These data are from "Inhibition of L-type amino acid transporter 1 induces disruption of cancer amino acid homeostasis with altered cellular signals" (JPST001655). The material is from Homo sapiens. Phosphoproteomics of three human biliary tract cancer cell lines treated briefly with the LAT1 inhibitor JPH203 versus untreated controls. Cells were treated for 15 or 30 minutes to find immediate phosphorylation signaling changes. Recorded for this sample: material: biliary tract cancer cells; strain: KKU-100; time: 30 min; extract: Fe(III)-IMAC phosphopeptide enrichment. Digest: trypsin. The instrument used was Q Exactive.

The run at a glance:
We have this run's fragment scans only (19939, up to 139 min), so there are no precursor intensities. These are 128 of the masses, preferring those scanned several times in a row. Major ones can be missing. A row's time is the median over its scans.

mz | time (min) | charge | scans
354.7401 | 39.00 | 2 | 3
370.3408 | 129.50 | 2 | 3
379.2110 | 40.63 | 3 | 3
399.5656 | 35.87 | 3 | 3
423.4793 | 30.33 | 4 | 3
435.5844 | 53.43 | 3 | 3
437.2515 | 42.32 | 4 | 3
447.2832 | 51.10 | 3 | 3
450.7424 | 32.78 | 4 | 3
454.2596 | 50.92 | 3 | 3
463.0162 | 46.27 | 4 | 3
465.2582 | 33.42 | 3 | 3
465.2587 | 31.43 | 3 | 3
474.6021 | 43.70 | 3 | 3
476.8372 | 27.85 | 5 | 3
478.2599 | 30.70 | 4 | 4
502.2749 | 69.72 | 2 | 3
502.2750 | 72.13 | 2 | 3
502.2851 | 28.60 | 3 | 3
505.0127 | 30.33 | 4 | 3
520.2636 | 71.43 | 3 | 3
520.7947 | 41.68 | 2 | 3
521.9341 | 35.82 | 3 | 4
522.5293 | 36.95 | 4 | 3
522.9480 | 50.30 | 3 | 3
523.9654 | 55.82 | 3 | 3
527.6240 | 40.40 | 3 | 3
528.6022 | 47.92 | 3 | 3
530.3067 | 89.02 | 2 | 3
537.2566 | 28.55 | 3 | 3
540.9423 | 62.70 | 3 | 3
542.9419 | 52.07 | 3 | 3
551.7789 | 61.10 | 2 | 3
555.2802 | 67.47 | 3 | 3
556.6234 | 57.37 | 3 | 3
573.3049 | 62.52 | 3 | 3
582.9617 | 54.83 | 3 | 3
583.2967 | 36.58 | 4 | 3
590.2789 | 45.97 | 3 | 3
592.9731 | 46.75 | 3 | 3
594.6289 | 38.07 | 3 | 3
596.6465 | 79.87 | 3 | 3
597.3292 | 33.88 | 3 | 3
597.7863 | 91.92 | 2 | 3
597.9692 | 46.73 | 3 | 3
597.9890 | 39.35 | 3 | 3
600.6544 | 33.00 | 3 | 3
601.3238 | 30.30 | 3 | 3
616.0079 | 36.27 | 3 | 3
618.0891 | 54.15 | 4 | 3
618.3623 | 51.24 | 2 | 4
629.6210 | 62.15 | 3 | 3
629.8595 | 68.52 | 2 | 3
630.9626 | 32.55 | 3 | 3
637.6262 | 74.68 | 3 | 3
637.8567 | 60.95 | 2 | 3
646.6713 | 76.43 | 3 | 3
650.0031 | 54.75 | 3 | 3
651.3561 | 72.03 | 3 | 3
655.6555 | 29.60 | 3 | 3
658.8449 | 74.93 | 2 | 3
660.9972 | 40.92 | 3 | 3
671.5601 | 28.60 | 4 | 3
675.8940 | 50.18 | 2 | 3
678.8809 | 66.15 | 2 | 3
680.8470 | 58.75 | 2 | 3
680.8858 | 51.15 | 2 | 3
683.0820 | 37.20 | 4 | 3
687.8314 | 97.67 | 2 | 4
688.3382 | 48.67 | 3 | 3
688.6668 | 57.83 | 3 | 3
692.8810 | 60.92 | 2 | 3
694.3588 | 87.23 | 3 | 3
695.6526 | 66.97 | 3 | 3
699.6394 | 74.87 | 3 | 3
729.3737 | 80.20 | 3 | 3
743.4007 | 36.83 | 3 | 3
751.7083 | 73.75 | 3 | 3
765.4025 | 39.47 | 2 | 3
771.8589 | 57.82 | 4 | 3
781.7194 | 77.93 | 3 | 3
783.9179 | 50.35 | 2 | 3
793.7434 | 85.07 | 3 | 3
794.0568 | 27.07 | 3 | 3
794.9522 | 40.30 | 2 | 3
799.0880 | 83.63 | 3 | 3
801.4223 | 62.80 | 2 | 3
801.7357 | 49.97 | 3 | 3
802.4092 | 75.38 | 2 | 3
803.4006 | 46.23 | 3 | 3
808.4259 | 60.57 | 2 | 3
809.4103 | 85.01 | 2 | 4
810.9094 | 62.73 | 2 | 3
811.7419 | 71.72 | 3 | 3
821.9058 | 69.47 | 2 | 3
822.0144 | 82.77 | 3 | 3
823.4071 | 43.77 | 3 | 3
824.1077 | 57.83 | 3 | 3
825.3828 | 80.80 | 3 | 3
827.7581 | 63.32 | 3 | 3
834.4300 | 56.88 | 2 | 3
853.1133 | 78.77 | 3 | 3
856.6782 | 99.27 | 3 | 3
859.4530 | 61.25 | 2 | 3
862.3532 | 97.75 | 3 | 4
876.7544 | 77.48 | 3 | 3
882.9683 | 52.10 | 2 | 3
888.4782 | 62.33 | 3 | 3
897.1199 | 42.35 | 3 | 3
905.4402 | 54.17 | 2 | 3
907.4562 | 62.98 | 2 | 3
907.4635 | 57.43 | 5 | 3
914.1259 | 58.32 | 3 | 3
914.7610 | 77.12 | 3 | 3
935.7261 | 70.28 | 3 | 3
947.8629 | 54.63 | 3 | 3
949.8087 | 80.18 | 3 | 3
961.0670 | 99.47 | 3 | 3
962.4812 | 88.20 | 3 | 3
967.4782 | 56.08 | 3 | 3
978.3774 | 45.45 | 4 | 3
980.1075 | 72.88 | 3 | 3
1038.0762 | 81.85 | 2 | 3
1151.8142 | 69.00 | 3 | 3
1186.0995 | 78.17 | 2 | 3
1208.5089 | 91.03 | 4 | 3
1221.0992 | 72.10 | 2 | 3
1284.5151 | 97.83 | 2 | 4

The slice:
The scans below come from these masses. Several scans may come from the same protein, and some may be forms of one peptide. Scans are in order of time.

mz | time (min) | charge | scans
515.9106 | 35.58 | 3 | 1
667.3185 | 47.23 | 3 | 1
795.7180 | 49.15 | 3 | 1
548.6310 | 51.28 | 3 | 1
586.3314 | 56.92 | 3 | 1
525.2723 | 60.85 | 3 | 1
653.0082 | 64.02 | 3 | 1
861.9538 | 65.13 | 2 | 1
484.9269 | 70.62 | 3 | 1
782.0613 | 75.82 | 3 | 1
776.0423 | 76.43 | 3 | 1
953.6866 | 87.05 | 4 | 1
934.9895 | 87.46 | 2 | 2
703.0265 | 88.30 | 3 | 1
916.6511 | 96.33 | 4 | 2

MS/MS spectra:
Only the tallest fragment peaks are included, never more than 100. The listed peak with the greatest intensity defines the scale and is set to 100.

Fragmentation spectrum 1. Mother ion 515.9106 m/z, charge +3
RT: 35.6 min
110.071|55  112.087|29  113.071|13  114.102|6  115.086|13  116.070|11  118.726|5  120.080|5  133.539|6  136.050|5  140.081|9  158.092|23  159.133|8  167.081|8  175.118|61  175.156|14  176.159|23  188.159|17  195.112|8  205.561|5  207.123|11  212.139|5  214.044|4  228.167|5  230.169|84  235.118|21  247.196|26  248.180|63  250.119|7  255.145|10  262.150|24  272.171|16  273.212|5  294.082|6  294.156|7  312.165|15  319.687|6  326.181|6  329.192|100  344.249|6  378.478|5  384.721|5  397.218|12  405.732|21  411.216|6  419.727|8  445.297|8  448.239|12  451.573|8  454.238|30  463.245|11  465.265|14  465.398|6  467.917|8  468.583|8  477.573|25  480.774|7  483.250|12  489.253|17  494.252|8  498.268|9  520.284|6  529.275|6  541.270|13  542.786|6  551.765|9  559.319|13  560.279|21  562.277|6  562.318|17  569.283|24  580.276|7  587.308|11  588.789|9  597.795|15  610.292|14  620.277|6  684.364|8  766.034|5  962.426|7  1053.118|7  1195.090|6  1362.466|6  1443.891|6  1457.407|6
ID: unknown

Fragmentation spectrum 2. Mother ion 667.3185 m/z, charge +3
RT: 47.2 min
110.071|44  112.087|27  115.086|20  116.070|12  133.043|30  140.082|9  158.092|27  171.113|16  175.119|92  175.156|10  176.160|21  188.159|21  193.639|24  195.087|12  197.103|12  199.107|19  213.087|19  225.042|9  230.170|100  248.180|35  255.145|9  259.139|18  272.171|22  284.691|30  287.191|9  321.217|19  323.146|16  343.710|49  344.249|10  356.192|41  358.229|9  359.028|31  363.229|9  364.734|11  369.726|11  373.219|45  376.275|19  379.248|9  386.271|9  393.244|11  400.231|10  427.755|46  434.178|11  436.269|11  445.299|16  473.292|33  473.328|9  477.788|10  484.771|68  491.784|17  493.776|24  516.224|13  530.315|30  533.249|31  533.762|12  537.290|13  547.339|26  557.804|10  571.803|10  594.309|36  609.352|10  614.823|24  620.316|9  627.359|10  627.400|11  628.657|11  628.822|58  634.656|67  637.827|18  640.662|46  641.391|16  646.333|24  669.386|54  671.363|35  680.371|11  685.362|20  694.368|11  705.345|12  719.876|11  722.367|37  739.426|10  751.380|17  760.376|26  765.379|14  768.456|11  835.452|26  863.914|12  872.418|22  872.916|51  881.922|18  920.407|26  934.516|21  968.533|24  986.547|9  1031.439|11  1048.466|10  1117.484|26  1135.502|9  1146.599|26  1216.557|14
ID: [TMT6plex]-GSVGRVS[Phospho]QC[Carbamidomethyl]NLC[Carbamidomethyl]PTR, 99%
Peak labels: 230.170 [tag ion]; 175.119 [y1]; 634.656 [prec-H3PO4^3]; 628.822 [b10-H3PO4^2]; 669.386 [b5-NH3]; 343.710 [b5^2]; 427.755 [b7-H3PO4^2]; 373.219 [y3]; 356.192 [y3-NH3]; 473.292 [b3]; 533.249 [y4]; 133.043 [Imm-C(cam)]; 530.315 [b4]; 112.087 [Imm-R-NH3]; 158.092 [y1-NH3]; 1117.484 [y9-H3PO4]; 760.376 [y6]; 920.407 [y7]; 646.333 [y5]; 685.362 [b11-H3PO4^2]; 259.139 [y2-NH3]; 491.784 [b8-H3PO4^2]; 445.299 [a3]; 765.379 [b12-H3PO4^2]; 1216.557 [y10-H3PO4]; 516.224 [y4-NH3]; 768.456 [b6-NH3]; 1031.439 [y8-NH3]; 393.244 [b6^2]; 571.803 [b9-H3PO4^2]; 1048.466 [y8]; 400.231 [internal-SVGR]; 287.191 [b1]

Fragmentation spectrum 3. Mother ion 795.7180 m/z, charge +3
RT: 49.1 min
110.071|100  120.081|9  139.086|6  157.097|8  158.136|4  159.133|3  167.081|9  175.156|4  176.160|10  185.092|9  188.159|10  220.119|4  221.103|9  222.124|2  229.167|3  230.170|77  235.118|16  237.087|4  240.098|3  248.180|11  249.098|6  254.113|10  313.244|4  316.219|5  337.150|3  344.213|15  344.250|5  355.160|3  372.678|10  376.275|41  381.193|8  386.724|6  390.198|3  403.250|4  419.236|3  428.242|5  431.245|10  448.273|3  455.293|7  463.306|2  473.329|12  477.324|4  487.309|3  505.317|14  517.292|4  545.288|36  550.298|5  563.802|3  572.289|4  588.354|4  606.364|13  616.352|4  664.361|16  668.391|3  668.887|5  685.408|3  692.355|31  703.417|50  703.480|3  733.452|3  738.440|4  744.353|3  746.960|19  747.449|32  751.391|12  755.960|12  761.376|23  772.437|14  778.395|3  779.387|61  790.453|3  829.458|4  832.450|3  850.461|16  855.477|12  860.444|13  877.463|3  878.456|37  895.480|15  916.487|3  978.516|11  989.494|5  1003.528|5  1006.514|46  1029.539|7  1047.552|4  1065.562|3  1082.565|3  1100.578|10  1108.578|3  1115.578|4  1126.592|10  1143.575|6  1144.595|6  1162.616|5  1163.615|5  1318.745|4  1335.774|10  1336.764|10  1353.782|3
ID: [TMT6plex]-NSNFSVQHPSSTS[Phospho]PTEK[TMT6plex], 65%; or [TMT6plex]-NSNFSVQHPS[Phospho]STSPTEK[TMT6plex], 25%; or [TMT6plex]-NSNFSVQHPSS[Phospho]TSPTEK[TMT6plex], 5%
Peak labels for the leading candidate: 110.071 [Imm-H]; 230.170 [tag ion]; 779.387 [b5]; 703.417 [y4]; 1006.514 [b7]; 376.275 [y1]; 878.456 [b6]; 545.288 [b3]; 692.355 [b4]; 761.376 [b5-H2O]; 850.461 [a6]; 664.361 [a4]; 235.118 [internal-HP]; 344.213 [b1]; 505.317 [y2]; 772.437 [y5-H3PO4]; 860.444 [b6-H2O]; 606.364 [y3]; 751.391 [a5]; 978.516 [a7]; 431.245 [b2]; 185.092 [internal-PS]; 120.081 [Imm-F]; 167.081 [internal-PS-H2O]; 157.097 [internal-PS-CO]; 1143.575 [b8]; 1144.595 [y9-H3PO4]; 386.724 [y5-H3PO4^2]; 316.219 [a1]; 989.494 [b7-NH3]; 403.250 [a2]; 1047.552 [y8-H3PO4]; 588.354 [y3-H2O]; 517.292 [a3]; 572.289 [b8^2]; 1115.578 [a8]; 487.309 [y2-H2O]; 685.408 [y4-H2O]

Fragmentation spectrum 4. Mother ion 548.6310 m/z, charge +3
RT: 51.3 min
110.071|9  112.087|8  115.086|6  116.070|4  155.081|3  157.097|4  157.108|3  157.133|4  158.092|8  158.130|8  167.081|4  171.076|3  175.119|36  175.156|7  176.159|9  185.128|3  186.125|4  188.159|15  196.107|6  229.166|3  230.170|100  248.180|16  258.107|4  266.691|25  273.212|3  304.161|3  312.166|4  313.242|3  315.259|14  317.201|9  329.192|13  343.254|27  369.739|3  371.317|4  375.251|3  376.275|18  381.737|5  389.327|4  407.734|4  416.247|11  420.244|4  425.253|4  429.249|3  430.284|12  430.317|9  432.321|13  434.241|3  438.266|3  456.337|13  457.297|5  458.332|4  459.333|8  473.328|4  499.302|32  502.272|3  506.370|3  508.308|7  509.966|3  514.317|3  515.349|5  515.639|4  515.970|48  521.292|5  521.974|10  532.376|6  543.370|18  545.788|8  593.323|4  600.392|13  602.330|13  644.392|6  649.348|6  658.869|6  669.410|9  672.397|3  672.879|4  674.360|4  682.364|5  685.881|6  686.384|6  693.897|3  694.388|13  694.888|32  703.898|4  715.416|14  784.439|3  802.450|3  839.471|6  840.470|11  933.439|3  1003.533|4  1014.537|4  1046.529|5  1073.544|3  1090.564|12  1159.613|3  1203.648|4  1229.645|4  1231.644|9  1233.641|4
ID: [TMT6plex]-LLSGDS[Phospho]TEK[TMT6plex]R, 85%; or [TMT6plex]-LLSGDST[Phospho]EK[TMT6plex]R, 10%
Peak labels for the leading candidate: 230.170 [tag ion]; 515.970 [prec-H3PO4^3]; 175.119 [y1]; 343.254 [b1]; 266.691 [y2^2]; 543.370 [b3]; 315.259 [a1]; 715.416 [b5]; 602.330 [y9-H3PO4^2]; 600.392 [b4]; 456.337 [b2]; 1090.564 [y8-H3PO4]; 416.247 [y5-H3PO4^2]; 112.087 [Imm-R-NH3]; 545.788 [y8-H3PO4^2]; 158.092 [y1-NH3]; 532.376 [y2]; 644.392 [y3-NH3]; 515.349 [y2-NH3]; 381.737 [y4^2]; 1003.533 [y7-H3PO4]; 1203.648 [y9-H3PO4]; 1014.537 [b8-H3PO4]; 784.439 [b6-H3PO4]; 502.272 [y7-H3PO4^2]; 157.108 [y1-H2O]

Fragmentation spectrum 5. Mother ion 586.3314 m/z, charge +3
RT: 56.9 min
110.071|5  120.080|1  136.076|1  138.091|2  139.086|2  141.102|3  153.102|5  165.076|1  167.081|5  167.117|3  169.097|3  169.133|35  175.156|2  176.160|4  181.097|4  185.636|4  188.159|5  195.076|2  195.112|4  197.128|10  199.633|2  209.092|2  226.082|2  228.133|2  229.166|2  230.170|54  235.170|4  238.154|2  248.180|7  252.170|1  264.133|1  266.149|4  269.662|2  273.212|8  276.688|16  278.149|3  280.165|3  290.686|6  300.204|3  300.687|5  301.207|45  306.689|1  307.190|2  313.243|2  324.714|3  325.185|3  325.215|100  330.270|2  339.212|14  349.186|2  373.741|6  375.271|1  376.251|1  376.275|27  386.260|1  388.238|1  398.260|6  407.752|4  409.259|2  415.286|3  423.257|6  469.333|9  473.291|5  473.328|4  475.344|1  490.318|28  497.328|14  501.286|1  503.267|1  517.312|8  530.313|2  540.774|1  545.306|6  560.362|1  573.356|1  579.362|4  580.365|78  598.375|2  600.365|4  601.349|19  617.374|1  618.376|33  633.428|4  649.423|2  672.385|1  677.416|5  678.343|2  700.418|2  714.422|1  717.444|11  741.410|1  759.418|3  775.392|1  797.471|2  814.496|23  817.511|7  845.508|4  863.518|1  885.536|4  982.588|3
ID: [TMT6plex]-APVT[Phospho]PPAPVQNK[TMT6plex], 99%
Peak labels: 580.365 [b4-H3PO4]; 230.170 [tag ion]; 301.207 [b1]; 169.133 [internal-PV-CO]; 618.376 [y3]; 490.318 [y2]; 376.275 [y1]; 814.496 [y5]; 601.349 [y3-NH3]; 497.328 [b3]; 717.444 [y4]; 197.128 [internal-PV]; 469.333 [a3]; 273.212 [a1]; 398.260 [b2]; 677.416 [b5-H3PO4]; 473.291 [y2-NH3]; 266.149 [internal-PPA]; 845.508 [b7-H3PO4]; 407.752 [y5^2]; 600.365 [y3-H2O]; 885.536 [y6]; 195.112 [internal-PP]; 325.185 [internal-PVQ]; 141.102 [internal-PA-CO]; 169.097 [internal-PA]; 167.117 [internal-PP-CO]; 982.588 [y7]; 797.471 [y5-NH3]; 678.343 [b4]; 228.133 [internal-VQ]; 700.418 [y4-NH3]; 775.392 [b5]

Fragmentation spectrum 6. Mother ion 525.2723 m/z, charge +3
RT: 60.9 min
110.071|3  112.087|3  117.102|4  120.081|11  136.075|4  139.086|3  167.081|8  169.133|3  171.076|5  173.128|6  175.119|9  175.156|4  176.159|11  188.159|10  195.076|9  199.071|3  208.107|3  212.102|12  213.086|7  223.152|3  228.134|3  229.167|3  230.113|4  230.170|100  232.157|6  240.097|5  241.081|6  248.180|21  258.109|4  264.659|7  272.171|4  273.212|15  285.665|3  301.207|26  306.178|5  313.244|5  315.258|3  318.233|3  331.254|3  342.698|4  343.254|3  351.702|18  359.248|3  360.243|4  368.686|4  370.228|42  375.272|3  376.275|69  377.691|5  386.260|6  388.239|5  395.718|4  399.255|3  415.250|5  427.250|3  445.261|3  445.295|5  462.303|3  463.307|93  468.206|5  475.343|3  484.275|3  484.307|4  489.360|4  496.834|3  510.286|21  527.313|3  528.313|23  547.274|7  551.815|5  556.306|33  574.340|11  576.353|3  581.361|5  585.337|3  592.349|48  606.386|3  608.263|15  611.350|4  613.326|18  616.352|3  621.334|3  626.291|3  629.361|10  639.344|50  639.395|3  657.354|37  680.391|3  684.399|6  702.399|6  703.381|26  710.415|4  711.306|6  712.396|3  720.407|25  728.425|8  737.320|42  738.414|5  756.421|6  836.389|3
ID: [TMT6plex]-AS[Phospho]WTVQESK[TMT6plex], 98%
Peak labels: 230.170 [tag ion]; 463.307 [y2]; 376.275 [y1]; 592.349 [y3]; 737.320 [b4-H2O]; 370.228 [b2-H3PO4]; 657.354 [b4-H3PO4]; 556.306 [b3-H3PO4]; 703.381 [y4-NH3]; 301.207 [b1]; 720.407 [y4]; 351.702 [y4-H2O^2]; 273.212 [a1]; 574.340 [y3-H2O]; 756.421 [b5-H3PO4]; 702.399 [y4-H2O]; 232.157 [y2^2]; 240.097 [internal-QE-H2O]; 468.206 [b2]; 445.295 [y2-H2O]; 230.113 [internal-QE-CO]; 258.109 [internal-QE]; 223.152 [y2-H2O^2]; 626.291 [a3]; 359.248 [y1-NH3]; 228.134 [internal-VQ]; 836.389 [b5-H2O]

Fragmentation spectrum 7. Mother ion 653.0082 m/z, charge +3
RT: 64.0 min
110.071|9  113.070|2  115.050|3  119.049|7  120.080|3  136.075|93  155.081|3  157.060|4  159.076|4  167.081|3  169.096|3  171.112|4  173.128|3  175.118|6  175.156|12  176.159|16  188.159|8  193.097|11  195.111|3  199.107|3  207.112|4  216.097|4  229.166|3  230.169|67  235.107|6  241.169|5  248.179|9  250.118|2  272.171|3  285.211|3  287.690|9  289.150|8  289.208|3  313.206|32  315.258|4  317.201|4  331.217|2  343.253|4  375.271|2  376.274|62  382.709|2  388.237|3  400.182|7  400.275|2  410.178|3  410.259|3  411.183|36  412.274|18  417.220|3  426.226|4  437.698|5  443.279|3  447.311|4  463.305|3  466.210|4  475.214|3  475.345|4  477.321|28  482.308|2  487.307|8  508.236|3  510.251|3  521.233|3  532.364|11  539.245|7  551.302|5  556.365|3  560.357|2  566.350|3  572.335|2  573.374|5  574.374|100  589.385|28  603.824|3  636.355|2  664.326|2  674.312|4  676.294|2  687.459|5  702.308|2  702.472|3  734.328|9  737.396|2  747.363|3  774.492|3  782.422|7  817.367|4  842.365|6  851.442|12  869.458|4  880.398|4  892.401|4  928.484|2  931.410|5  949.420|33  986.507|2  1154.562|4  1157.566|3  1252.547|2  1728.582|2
ID: [TMT6plex]-T[Phospho]PPETGGYASLPTK[TMT6plex], 99%
Peak labels: 574.374 [y3]; 136.075 [Imm-Y]; 230.169 [tag ion]; 376.274 [y1]; 411.183 [b1]; 949.420 [b7]; 477.321 [y2]; 851.442 [b7-H3PO4]; 287.690 [y3^2]; 734.328 [b4]; 539.245 [internal-PPETGG]; 235.107 [internal-YA]; 931.410 [b7-H2O]; 687.459 [y4]; 171.112 [internal-PT-CO]; 817.367 [b5-H2O]; 159.076 [internal-TG]; 892.401 [b6]; 207.112 [internal-YA-CO]; 216.097 [internal-TGG]; 774.492 [y5]; 603.824 [y10-NH3^2]; 556.365 [y3-H2O]; 195.111 [internal-PP]; 199.107 [internal-PT]; 508.236 [b2]; 410.259 [b2-H3PO4]; 115.050 [internal-GG]; 1252.547 [b10-H2O]; 636.355 [b4-H3PO4]; 737.396 [b5-H3PO4]

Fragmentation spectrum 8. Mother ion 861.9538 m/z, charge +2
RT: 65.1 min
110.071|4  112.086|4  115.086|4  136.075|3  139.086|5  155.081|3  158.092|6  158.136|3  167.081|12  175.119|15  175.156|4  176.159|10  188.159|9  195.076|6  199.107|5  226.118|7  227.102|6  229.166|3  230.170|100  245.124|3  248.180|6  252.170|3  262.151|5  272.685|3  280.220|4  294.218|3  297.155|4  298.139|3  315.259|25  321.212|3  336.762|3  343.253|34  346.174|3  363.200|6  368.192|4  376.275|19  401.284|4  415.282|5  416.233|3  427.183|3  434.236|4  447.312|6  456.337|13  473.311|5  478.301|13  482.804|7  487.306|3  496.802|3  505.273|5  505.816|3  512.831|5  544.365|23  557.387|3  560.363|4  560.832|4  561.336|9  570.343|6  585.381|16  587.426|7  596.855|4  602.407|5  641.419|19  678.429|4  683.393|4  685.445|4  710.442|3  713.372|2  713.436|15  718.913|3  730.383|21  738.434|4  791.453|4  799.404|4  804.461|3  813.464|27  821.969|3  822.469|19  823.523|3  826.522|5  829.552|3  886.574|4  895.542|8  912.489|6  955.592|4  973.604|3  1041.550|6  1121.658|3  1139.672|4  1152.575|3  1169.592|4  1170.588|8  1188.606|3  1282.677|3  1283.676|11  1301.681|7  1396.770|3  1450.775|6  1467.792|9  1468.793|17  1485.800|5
ID: [TMT6plex]-IIEQLS[Phospho]PQAATSR, 99%
Peak labels: 230.170 [tag ion]; 343.253 [b1]; 315.259 [a1]; 730.383 [y7]; 585.381 [b3]; 175.119 [y1]; 713.436 [b4]; 456.337 [b2]; 895.542 [b6-H3PO4]; 363.200 [y3]; 158.092 [y1-NH3]; 912.489 [y9-H3PO4]; 262.151 [y2]; 826.522 [b5]; 505.273 [y5]; 297.155 [internal-PQA]; 434.236 [y4]; 799.404 [y8-H3PO4]; 1169.592 [y11-H3PO4]; 685.445 [a4]; 368.192 [internal-PQAA]; 112.086 [Imm-R-NH3]; 245.124 [y2-NH3]; 557.387 [a3]; 1282.677 [y12-H3PO4]; 346.174 [y3-NH3]

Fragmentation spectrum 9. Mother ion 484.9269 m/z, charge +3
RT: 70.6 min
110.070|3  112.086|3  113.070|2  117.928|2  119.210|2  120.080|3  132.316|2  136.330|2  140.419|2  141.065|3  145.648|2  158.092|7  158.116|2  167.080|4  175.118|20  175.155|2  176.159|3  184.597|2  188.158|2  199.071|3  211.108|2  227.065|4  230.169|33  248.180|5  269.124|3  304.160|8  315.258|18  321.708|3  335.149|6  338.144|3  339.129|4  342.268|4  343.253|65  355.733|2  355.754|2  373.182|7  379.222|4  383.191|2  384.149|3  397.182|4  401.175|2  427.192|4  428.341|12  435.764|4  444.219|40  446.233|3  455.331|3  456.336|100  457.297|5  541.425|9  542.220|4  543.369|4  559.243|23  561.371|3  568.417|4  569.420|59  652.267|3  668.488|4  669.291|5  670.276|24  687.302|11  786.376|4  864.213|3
ID: [TMT6plex]-LLIVQDAS[Phospho]ER, 99%
Peak labels: 456.336 [b2]; 343.253 [b1]; 569.420 [b3]; 444.219 [y4-H3PO4]; 230.169 [tag ion]; 559.243 [y5-H3PO4]; 175.118 [y1]; 315.258 [a1]; 428.341 [a2]; 687.302 [y6-H3PO4]; 541.425 [a3]; 304.160 [y2]; 373.182 [y3-H3PO4]; 158.092 [y1-NH3]; 786.376 [y7-H3PO4]; 668.488 [b4]; 112.086 [Imm-R-NH3]

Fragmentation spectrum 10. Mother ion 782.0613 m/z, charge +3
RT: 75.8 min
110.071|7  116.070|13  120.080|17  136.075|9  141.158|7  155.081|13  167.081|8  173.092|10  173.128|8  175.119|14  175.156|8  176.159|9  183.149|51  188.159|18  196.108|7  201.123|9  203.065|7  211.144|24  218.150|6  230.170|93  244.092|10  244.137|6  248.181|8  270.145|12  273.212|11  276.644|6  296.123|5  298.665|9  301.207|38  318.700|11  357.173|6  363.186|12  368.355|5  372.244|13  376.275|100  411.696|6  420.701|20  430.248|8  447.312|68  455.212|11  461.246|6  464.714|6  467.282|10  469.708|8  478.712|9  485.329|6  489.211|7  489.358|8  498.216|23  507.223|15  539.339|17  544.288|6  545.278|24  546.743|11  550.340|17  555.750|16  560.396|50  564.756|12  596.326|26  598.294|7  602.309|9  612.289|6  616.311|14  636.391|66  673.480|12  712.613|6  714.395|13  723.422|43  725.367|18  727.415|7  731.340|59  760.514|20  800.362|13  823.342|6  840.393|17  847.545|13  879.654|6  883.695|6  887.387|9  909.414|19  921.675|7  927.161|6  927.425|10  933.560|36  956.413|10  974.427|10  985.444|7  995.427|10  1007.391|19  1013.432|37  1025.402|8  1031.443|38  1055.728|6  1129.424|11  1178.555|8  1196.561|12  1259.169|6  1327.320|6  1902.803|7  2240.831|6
ID: [TMT6plex]-AEDADS[Phospho]SSGPLASSSLLAK[TMT6plex], 55%; or [TMT6plex]-AEDADSS[Phospho]SGPLASSSLLAK[TMT6plex], 25%; or [TMT6plex]-AEDADSSS[Phospho]GPLASSSLLAK[TMT6plex], 15%
Peak labels for the leading candidate: 376.275 [y1]; 230.170 [tag ion]; 447.312 [y2]; 731.340 [b5]; 560.396 [y3]; 1031.443 [b9-H3PO4]; 301.207 [b1]; 545.278 [b3]; 760.514 [y5]; 616.311 [b4]; 372.244 [y5-NH3^2]; 847.545 [y6]; 800.362 [b6-H3PO4]; 673.480 [y4]; 273.212 [a1]; 1129.424 [b9]; 974.427 [b8-H3PO4]; 887.387 [b7-H3PO4]; 430.248 [b2]

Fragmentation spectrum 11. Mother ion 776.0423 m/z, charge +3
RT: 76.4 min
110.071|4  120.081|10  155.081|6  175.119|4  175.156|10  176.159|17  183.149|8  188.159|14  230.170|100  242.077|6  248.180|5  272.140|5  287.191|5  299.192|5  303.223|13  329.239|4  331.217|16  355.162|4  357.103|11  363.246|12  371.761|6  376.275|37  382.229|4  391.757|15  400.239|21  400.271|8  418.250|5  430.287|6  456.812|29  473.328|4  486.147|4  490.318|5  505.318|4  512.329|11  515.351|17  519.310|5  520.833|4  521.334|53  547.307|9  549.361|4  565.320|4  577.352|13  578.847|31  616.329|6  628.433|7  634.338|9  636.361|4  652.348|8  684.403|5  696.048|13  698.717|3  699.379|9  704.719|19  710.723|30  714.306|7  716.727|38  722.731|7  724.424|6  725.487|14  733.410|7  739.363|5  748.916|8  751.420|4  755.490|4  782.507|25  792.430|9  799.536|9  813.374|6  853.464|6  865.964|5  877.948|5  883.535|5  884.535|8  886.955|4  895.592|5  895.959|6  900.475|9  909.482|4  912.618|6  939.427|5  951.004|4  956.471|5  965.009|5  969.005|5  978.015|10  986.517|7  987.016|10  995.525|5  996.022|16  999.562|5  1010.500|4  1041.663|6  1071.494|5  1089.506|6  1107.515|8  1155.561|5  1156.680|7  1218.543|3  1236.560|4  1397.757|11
ID: [TMT6plex]-TS[Phospho]FSVGS[Phospho]DDELGPIRK[TMT6plex], 70%; or [TMT6plex]-TSFS[Phospho]VGS[Phospho]DDELGPIRK[TMT6plex], 25%
Peak labels for the leading candidate: 230.170 [tag ion]; 521.334 [y7^2]; 376.275 [y1]; 578.847 [y8^2]; 456.812 [y6^2]; 782.507 [y5-NH3]; 400.239 [b2-H3PO4]; 515.351 [y2-NH3]; 331.217 [b1]; 391.757 [y5-NH3^2]; 725.487 [y4-NH3]; 303.223 [a1]; 363.246 [y4-NH3^2]; 1397.757 [y11-H3PO4]; 512.329 [y7-H2O^2]; 120.081 [Imm-F]; 699.379 [y11-H3PO4^2]; 634.338 [b4-H3PO4]; 547.307 [b3-H3PO4]; 792.430 [y13-H3PO4^2]; 799.536 [y5]; 748.916 [y12-H3PO4^2]; 400.271 [y5^2]; 714.306 [b4-H2O]; 1156.680 [y8]; 628.433 [y3-NH3]; 733.410 [b5-H3PO4]; 1041.663 [y7]; 371.761 [y4^2]; 813.374 [b5-H2O]; 155.081 [internal-GP]; 912.618 [y6]; 865.964 [y14-H3PO4^2]; 895.592 [y6-NH3]; 739.363 [y11-H2O^2]; 636.361 [y9^2]

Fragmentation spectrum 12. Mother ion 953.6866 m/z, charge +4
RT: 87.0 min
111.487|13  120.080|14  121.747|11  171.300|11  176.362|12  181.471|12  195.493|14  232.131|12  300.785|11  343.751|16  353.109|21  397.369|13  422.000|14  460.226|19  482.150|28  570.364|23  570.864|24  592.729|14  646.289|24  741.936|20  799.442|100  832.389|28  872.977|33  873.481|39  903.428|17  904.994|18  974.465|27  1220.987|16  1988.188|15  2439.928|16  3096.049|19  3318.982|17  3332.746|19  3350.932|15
ID: [TMT6plex]-K[TMT6plex]VPVQEIDDDFFPS[Phospho]S[Phospho]GEEAEAASVGEGGGGGR, 90%
Peak labels: 799.442 [b10^2]; 873.481 [b11^2 isotope]; 872.977 [b11^2]; 832.389 [y10]; 974.465 [y12]; 646.289 [y8]; 570.864 [b6^2 isotope]; 570.364 [b6^2]; 741.936 [b9^2]; 460.226 [y6]; 903.428 [y11]; 343.751 [b2^2]; 120.080 [Imm-F]

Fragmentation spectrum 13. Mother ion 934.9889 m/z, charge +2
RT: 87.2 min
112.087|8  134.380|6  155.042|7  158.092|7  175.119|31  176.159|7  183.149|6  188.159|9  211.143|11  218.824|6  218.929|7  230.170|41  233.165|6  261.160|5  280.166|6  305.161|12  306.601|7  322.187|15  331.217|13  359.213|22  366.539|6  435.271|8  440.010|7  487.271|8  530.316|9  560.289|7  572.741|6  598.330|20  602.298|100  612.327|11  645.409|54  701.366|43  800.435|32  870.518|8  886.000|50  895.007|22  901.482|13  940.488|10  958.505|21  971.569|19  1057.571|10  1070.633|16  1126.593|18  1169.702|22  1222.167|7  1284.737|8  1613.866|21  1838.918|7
ID: [TMT6plex]-EQDVVTGVS[Phospho]PLLFR, 99%
Peak labels: 602.298 [b3]; 645.409 [y5]; 886.000 [prec-H3PO4^2]; 701.366 [b4]; 230.170 [tag ion]; 800.435 [b5]; 175.119 [y1]; 1169.702 [y11-H3PO4]; 359.213 [b1]; 958.505 [b7]; 971.569 [y9-H3PO4]; 1126.593 [b9-H3PO4]; 1070.633 [y10-H3PO4]; 322.187 [y2]; 331.217 [a1]; 901.482 [b6]; 305.161 [y2-NH3]; 211.143 [internal-PL]; 940.488 [b7-H2O]; 1057.571 [b8]; 487.271 [b2]; 112.087 [Imm-R-NH3]; 1284.737 [y12-H3PO4]; 870.518 [y8-H3PO4]; 435.271 [y3]; 158.092 [y1-NH3]; 183.149 [internal-PL-CO]; 233.165 [internal-LF-CO]; 261.160 [internal-LF]

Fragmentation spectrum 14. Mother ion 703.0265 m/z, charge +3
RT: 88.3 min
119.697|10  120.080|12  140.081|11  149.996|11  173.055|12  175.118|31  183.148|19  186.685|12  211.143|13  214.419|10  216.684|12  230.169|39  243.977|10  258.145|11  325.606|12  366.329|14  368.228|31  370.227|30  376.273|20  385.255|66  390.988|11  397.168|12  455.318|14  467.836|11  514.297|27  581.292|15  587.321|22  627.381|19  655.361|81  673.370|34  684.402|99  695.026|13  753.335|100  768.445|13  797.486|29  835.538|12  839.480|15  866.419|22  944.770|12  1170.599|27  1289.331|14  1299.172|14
ID: [TMT6plex]-S[Phospho]ALGDLAGDNSLGLEPLR, 99%
Peak labels: 753.335 [b5]; 684.402 [y6]; 655.361 [b5-H3PO4]; 385.255 [y3]; 230.169 [tag ion]; 368.228 [y3-NH3]; 175.118 [y1]; 370.227 [b2-H3PO4]; 797.486 [y7]; 514.297 [y4]; 1170.599 [y11]; 866.419 [b6]; 183.148 [internal-PL-CO]; 627.381 [y5]; 581.292 [b3]; 839.480 [b7-H3PO4]; 768.445 [b6-H3PO4]; 211.143 [internal-PL]; 397.168 [b1]; 173.055 [internal-GD]; 258.145 [internal-SLG]

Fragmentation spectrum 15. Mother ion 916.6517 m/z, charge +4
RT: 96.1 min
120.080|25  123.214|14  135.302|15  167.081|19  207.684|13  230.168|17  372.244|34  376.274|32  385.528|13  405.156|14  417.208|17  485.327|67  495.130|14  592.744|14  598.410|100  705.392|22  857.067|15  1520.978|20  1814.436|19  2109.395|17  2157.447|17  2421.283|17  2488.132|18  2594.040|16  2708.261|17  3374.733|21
ID: [TMT6plex]-AALIPGGLS[Phospho]DGQFYS[Phospho]PPES[Phospho]EAGSEEAEEK[TMT6plex], 15%; or [TMT6plex]-AALIPGGLS[Phospho]DGQFYS[Phospho]PPESEAGS[Phospho]EEAEEK[TMT6plex], 10%; or [TMT6plex]-AALIPGGLSDGQFYS[Phospho]PPES[Phospho]EAGS[Phospho]EEAEEK[TMT6plex], 5%; or [TMT6plex]-AALIPGGLS[Phospho]DGQFY[Phospho]S[Phospho]PPESEAGSEEAEEK[TMT6plex], 5%; or something else, 65%
Peak labels for the leading candidate: 598.410 [b4]; 485.327 [b3]; 372.244 [b2]; 376.274 [y1]; 120.080 [Imm-F]; 705.392 [y4]; 230.168 [tag ion]

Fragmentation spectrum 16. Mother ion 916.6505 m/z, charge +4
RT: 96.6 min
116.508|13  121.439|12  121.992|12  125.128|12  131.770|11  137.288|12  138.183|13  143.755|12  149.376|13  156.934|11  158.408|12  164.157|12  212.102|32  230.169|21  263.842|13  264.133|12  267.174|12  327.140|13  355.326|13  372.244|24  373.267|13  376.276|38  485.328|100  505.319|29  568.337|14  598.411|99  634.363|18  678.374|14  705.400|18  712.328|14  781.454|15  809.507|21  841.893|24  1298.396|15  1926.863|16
ID: [TMT6plex]-AALIPGGLS[Phospho]DGQFYS[Phospho]PPES[Phospho]EAGSEEAEEK[TMT6plex], 20%; or [TMT6plex]-AALIPGGLS[Phospho]DGQFYS[Phospho]PPESEAGS[Phospho]EEAEEK[TMT6plex], 20%; or [TMT6plex]-AALIPGGLS[Phospho]DGQFY[Phospho]S[Phospho]PPESEAGSEEAEEK[TMT6plex], 10%; or [TMT6plex]-AALIPGGLSDGQFYS[Phospho]PPES[Phospho]EAGS[Phospho]EEAEEK[TMT6plex], 10%; or something else, 40%
Peak labels for the leading candidate: 485.328 [b3]; 598.411 [b4]; 376.276 [y1]; 212.102 [internal-PGG]; 505.319 [y2]; 372.244 [b2]; 809.507 [b7]; 230.169 [tag ion]; 634.363 [y3]; 705.400 [y4]

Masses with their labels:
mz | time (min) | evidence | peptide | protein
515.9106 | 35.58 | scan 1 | not assigned | -
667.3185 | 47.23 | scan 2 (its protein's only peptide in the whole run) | [TMT6plex]-GSVGRVS[Phospho]QC[Carbamidomethyl]NLC[Carbamidomethyl]PTR | SPATS2L (rests on one peptide)
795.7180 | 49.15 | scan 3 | [TMT6plex]-NSNFSVQHPSSTS[Phospho]PTEK[TMT6plex] (site uncertain) | ERCC6
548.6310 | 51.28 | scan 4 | [TMT6plex]-LLSGDS[Phospho]TEK[TMT6plex]R (site uncertain) | MAST2
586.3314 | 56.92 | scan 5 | [TMT6plex]-APVT[Phospho]PPAPVQNK[TMT6plex] | ERCC6
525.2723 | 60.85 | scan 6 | [TMT6plex]-AS[Phospho]WTVQESK[TMT6plex] | RNF213
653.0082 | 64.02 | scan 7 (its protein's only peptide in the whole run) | [TMT6plex]-T[Phospho]PPETGGYASLPTK[TMT6plex] | LATS2 (rests on one peptide)
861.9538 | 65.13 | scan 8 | [TMT6plex]-IIEQLS[Phospho]PQAATSR | ERCC6
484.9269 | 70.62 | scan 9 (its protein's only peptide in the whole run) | [TMT6plex]-LLIVQDAS[Phospho]ER | STARD3NL (rests on one peptide)
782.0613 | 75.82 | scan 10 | [TMT6plex]-AEDADS[Phospho]SSGPLASSSLLAK[TMT6plex] (site uncertain) | ERCC6
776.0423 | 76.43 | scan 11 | [TMT6plex]-TS[Phospho]FSVGS[Phospho]DDELGPIRK[TMT6plex] (site uncertain) | ARHGAP35
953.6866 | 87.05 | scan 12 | [TMT6plex]-K[TMT6plex]VPVQEIDDDFFPS[Phospho]S[Phospho]GEEAEAASVGEGGGGGR | ERCC6
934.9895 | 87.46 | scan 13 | [TMT6plex]-EQDVVTGVS[Phospho]PLLFR | MAST2
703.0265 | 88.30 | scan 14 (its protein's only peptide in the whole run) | [TMT6plex]-S[Phospho]ALGDLAGDNSLGLEPLR | RNF130 (rests on one peptide)
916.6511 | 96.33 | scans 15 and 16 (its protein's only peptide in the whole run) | [TMT6plex]-AALIPGGLS[Phospho]DGQFYS[Phospho]PPES[Phospho]EAGSEEAEEK[TMT6plex] (only a guess) | STARD3NL, if the peptide is right (rests on one peptide)

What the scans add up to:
- Scans 3, 5, 8, 10 and 12: 5 peptides of DNA excision repair protein ERCC-6 (ERCC6, Q03468). These scans cover residues 153-165, 300-311, 416-447, 1336-1352 and 1374-1392 of its 1493 residues.
- Scans 4 and 13: 2 peptides of Microtubule-associated serine/threonine-protein kinase 2 (MAST2, Q6P0Q8). These scans cover residues 58-71 and 1030-1039 of its 1798 residues.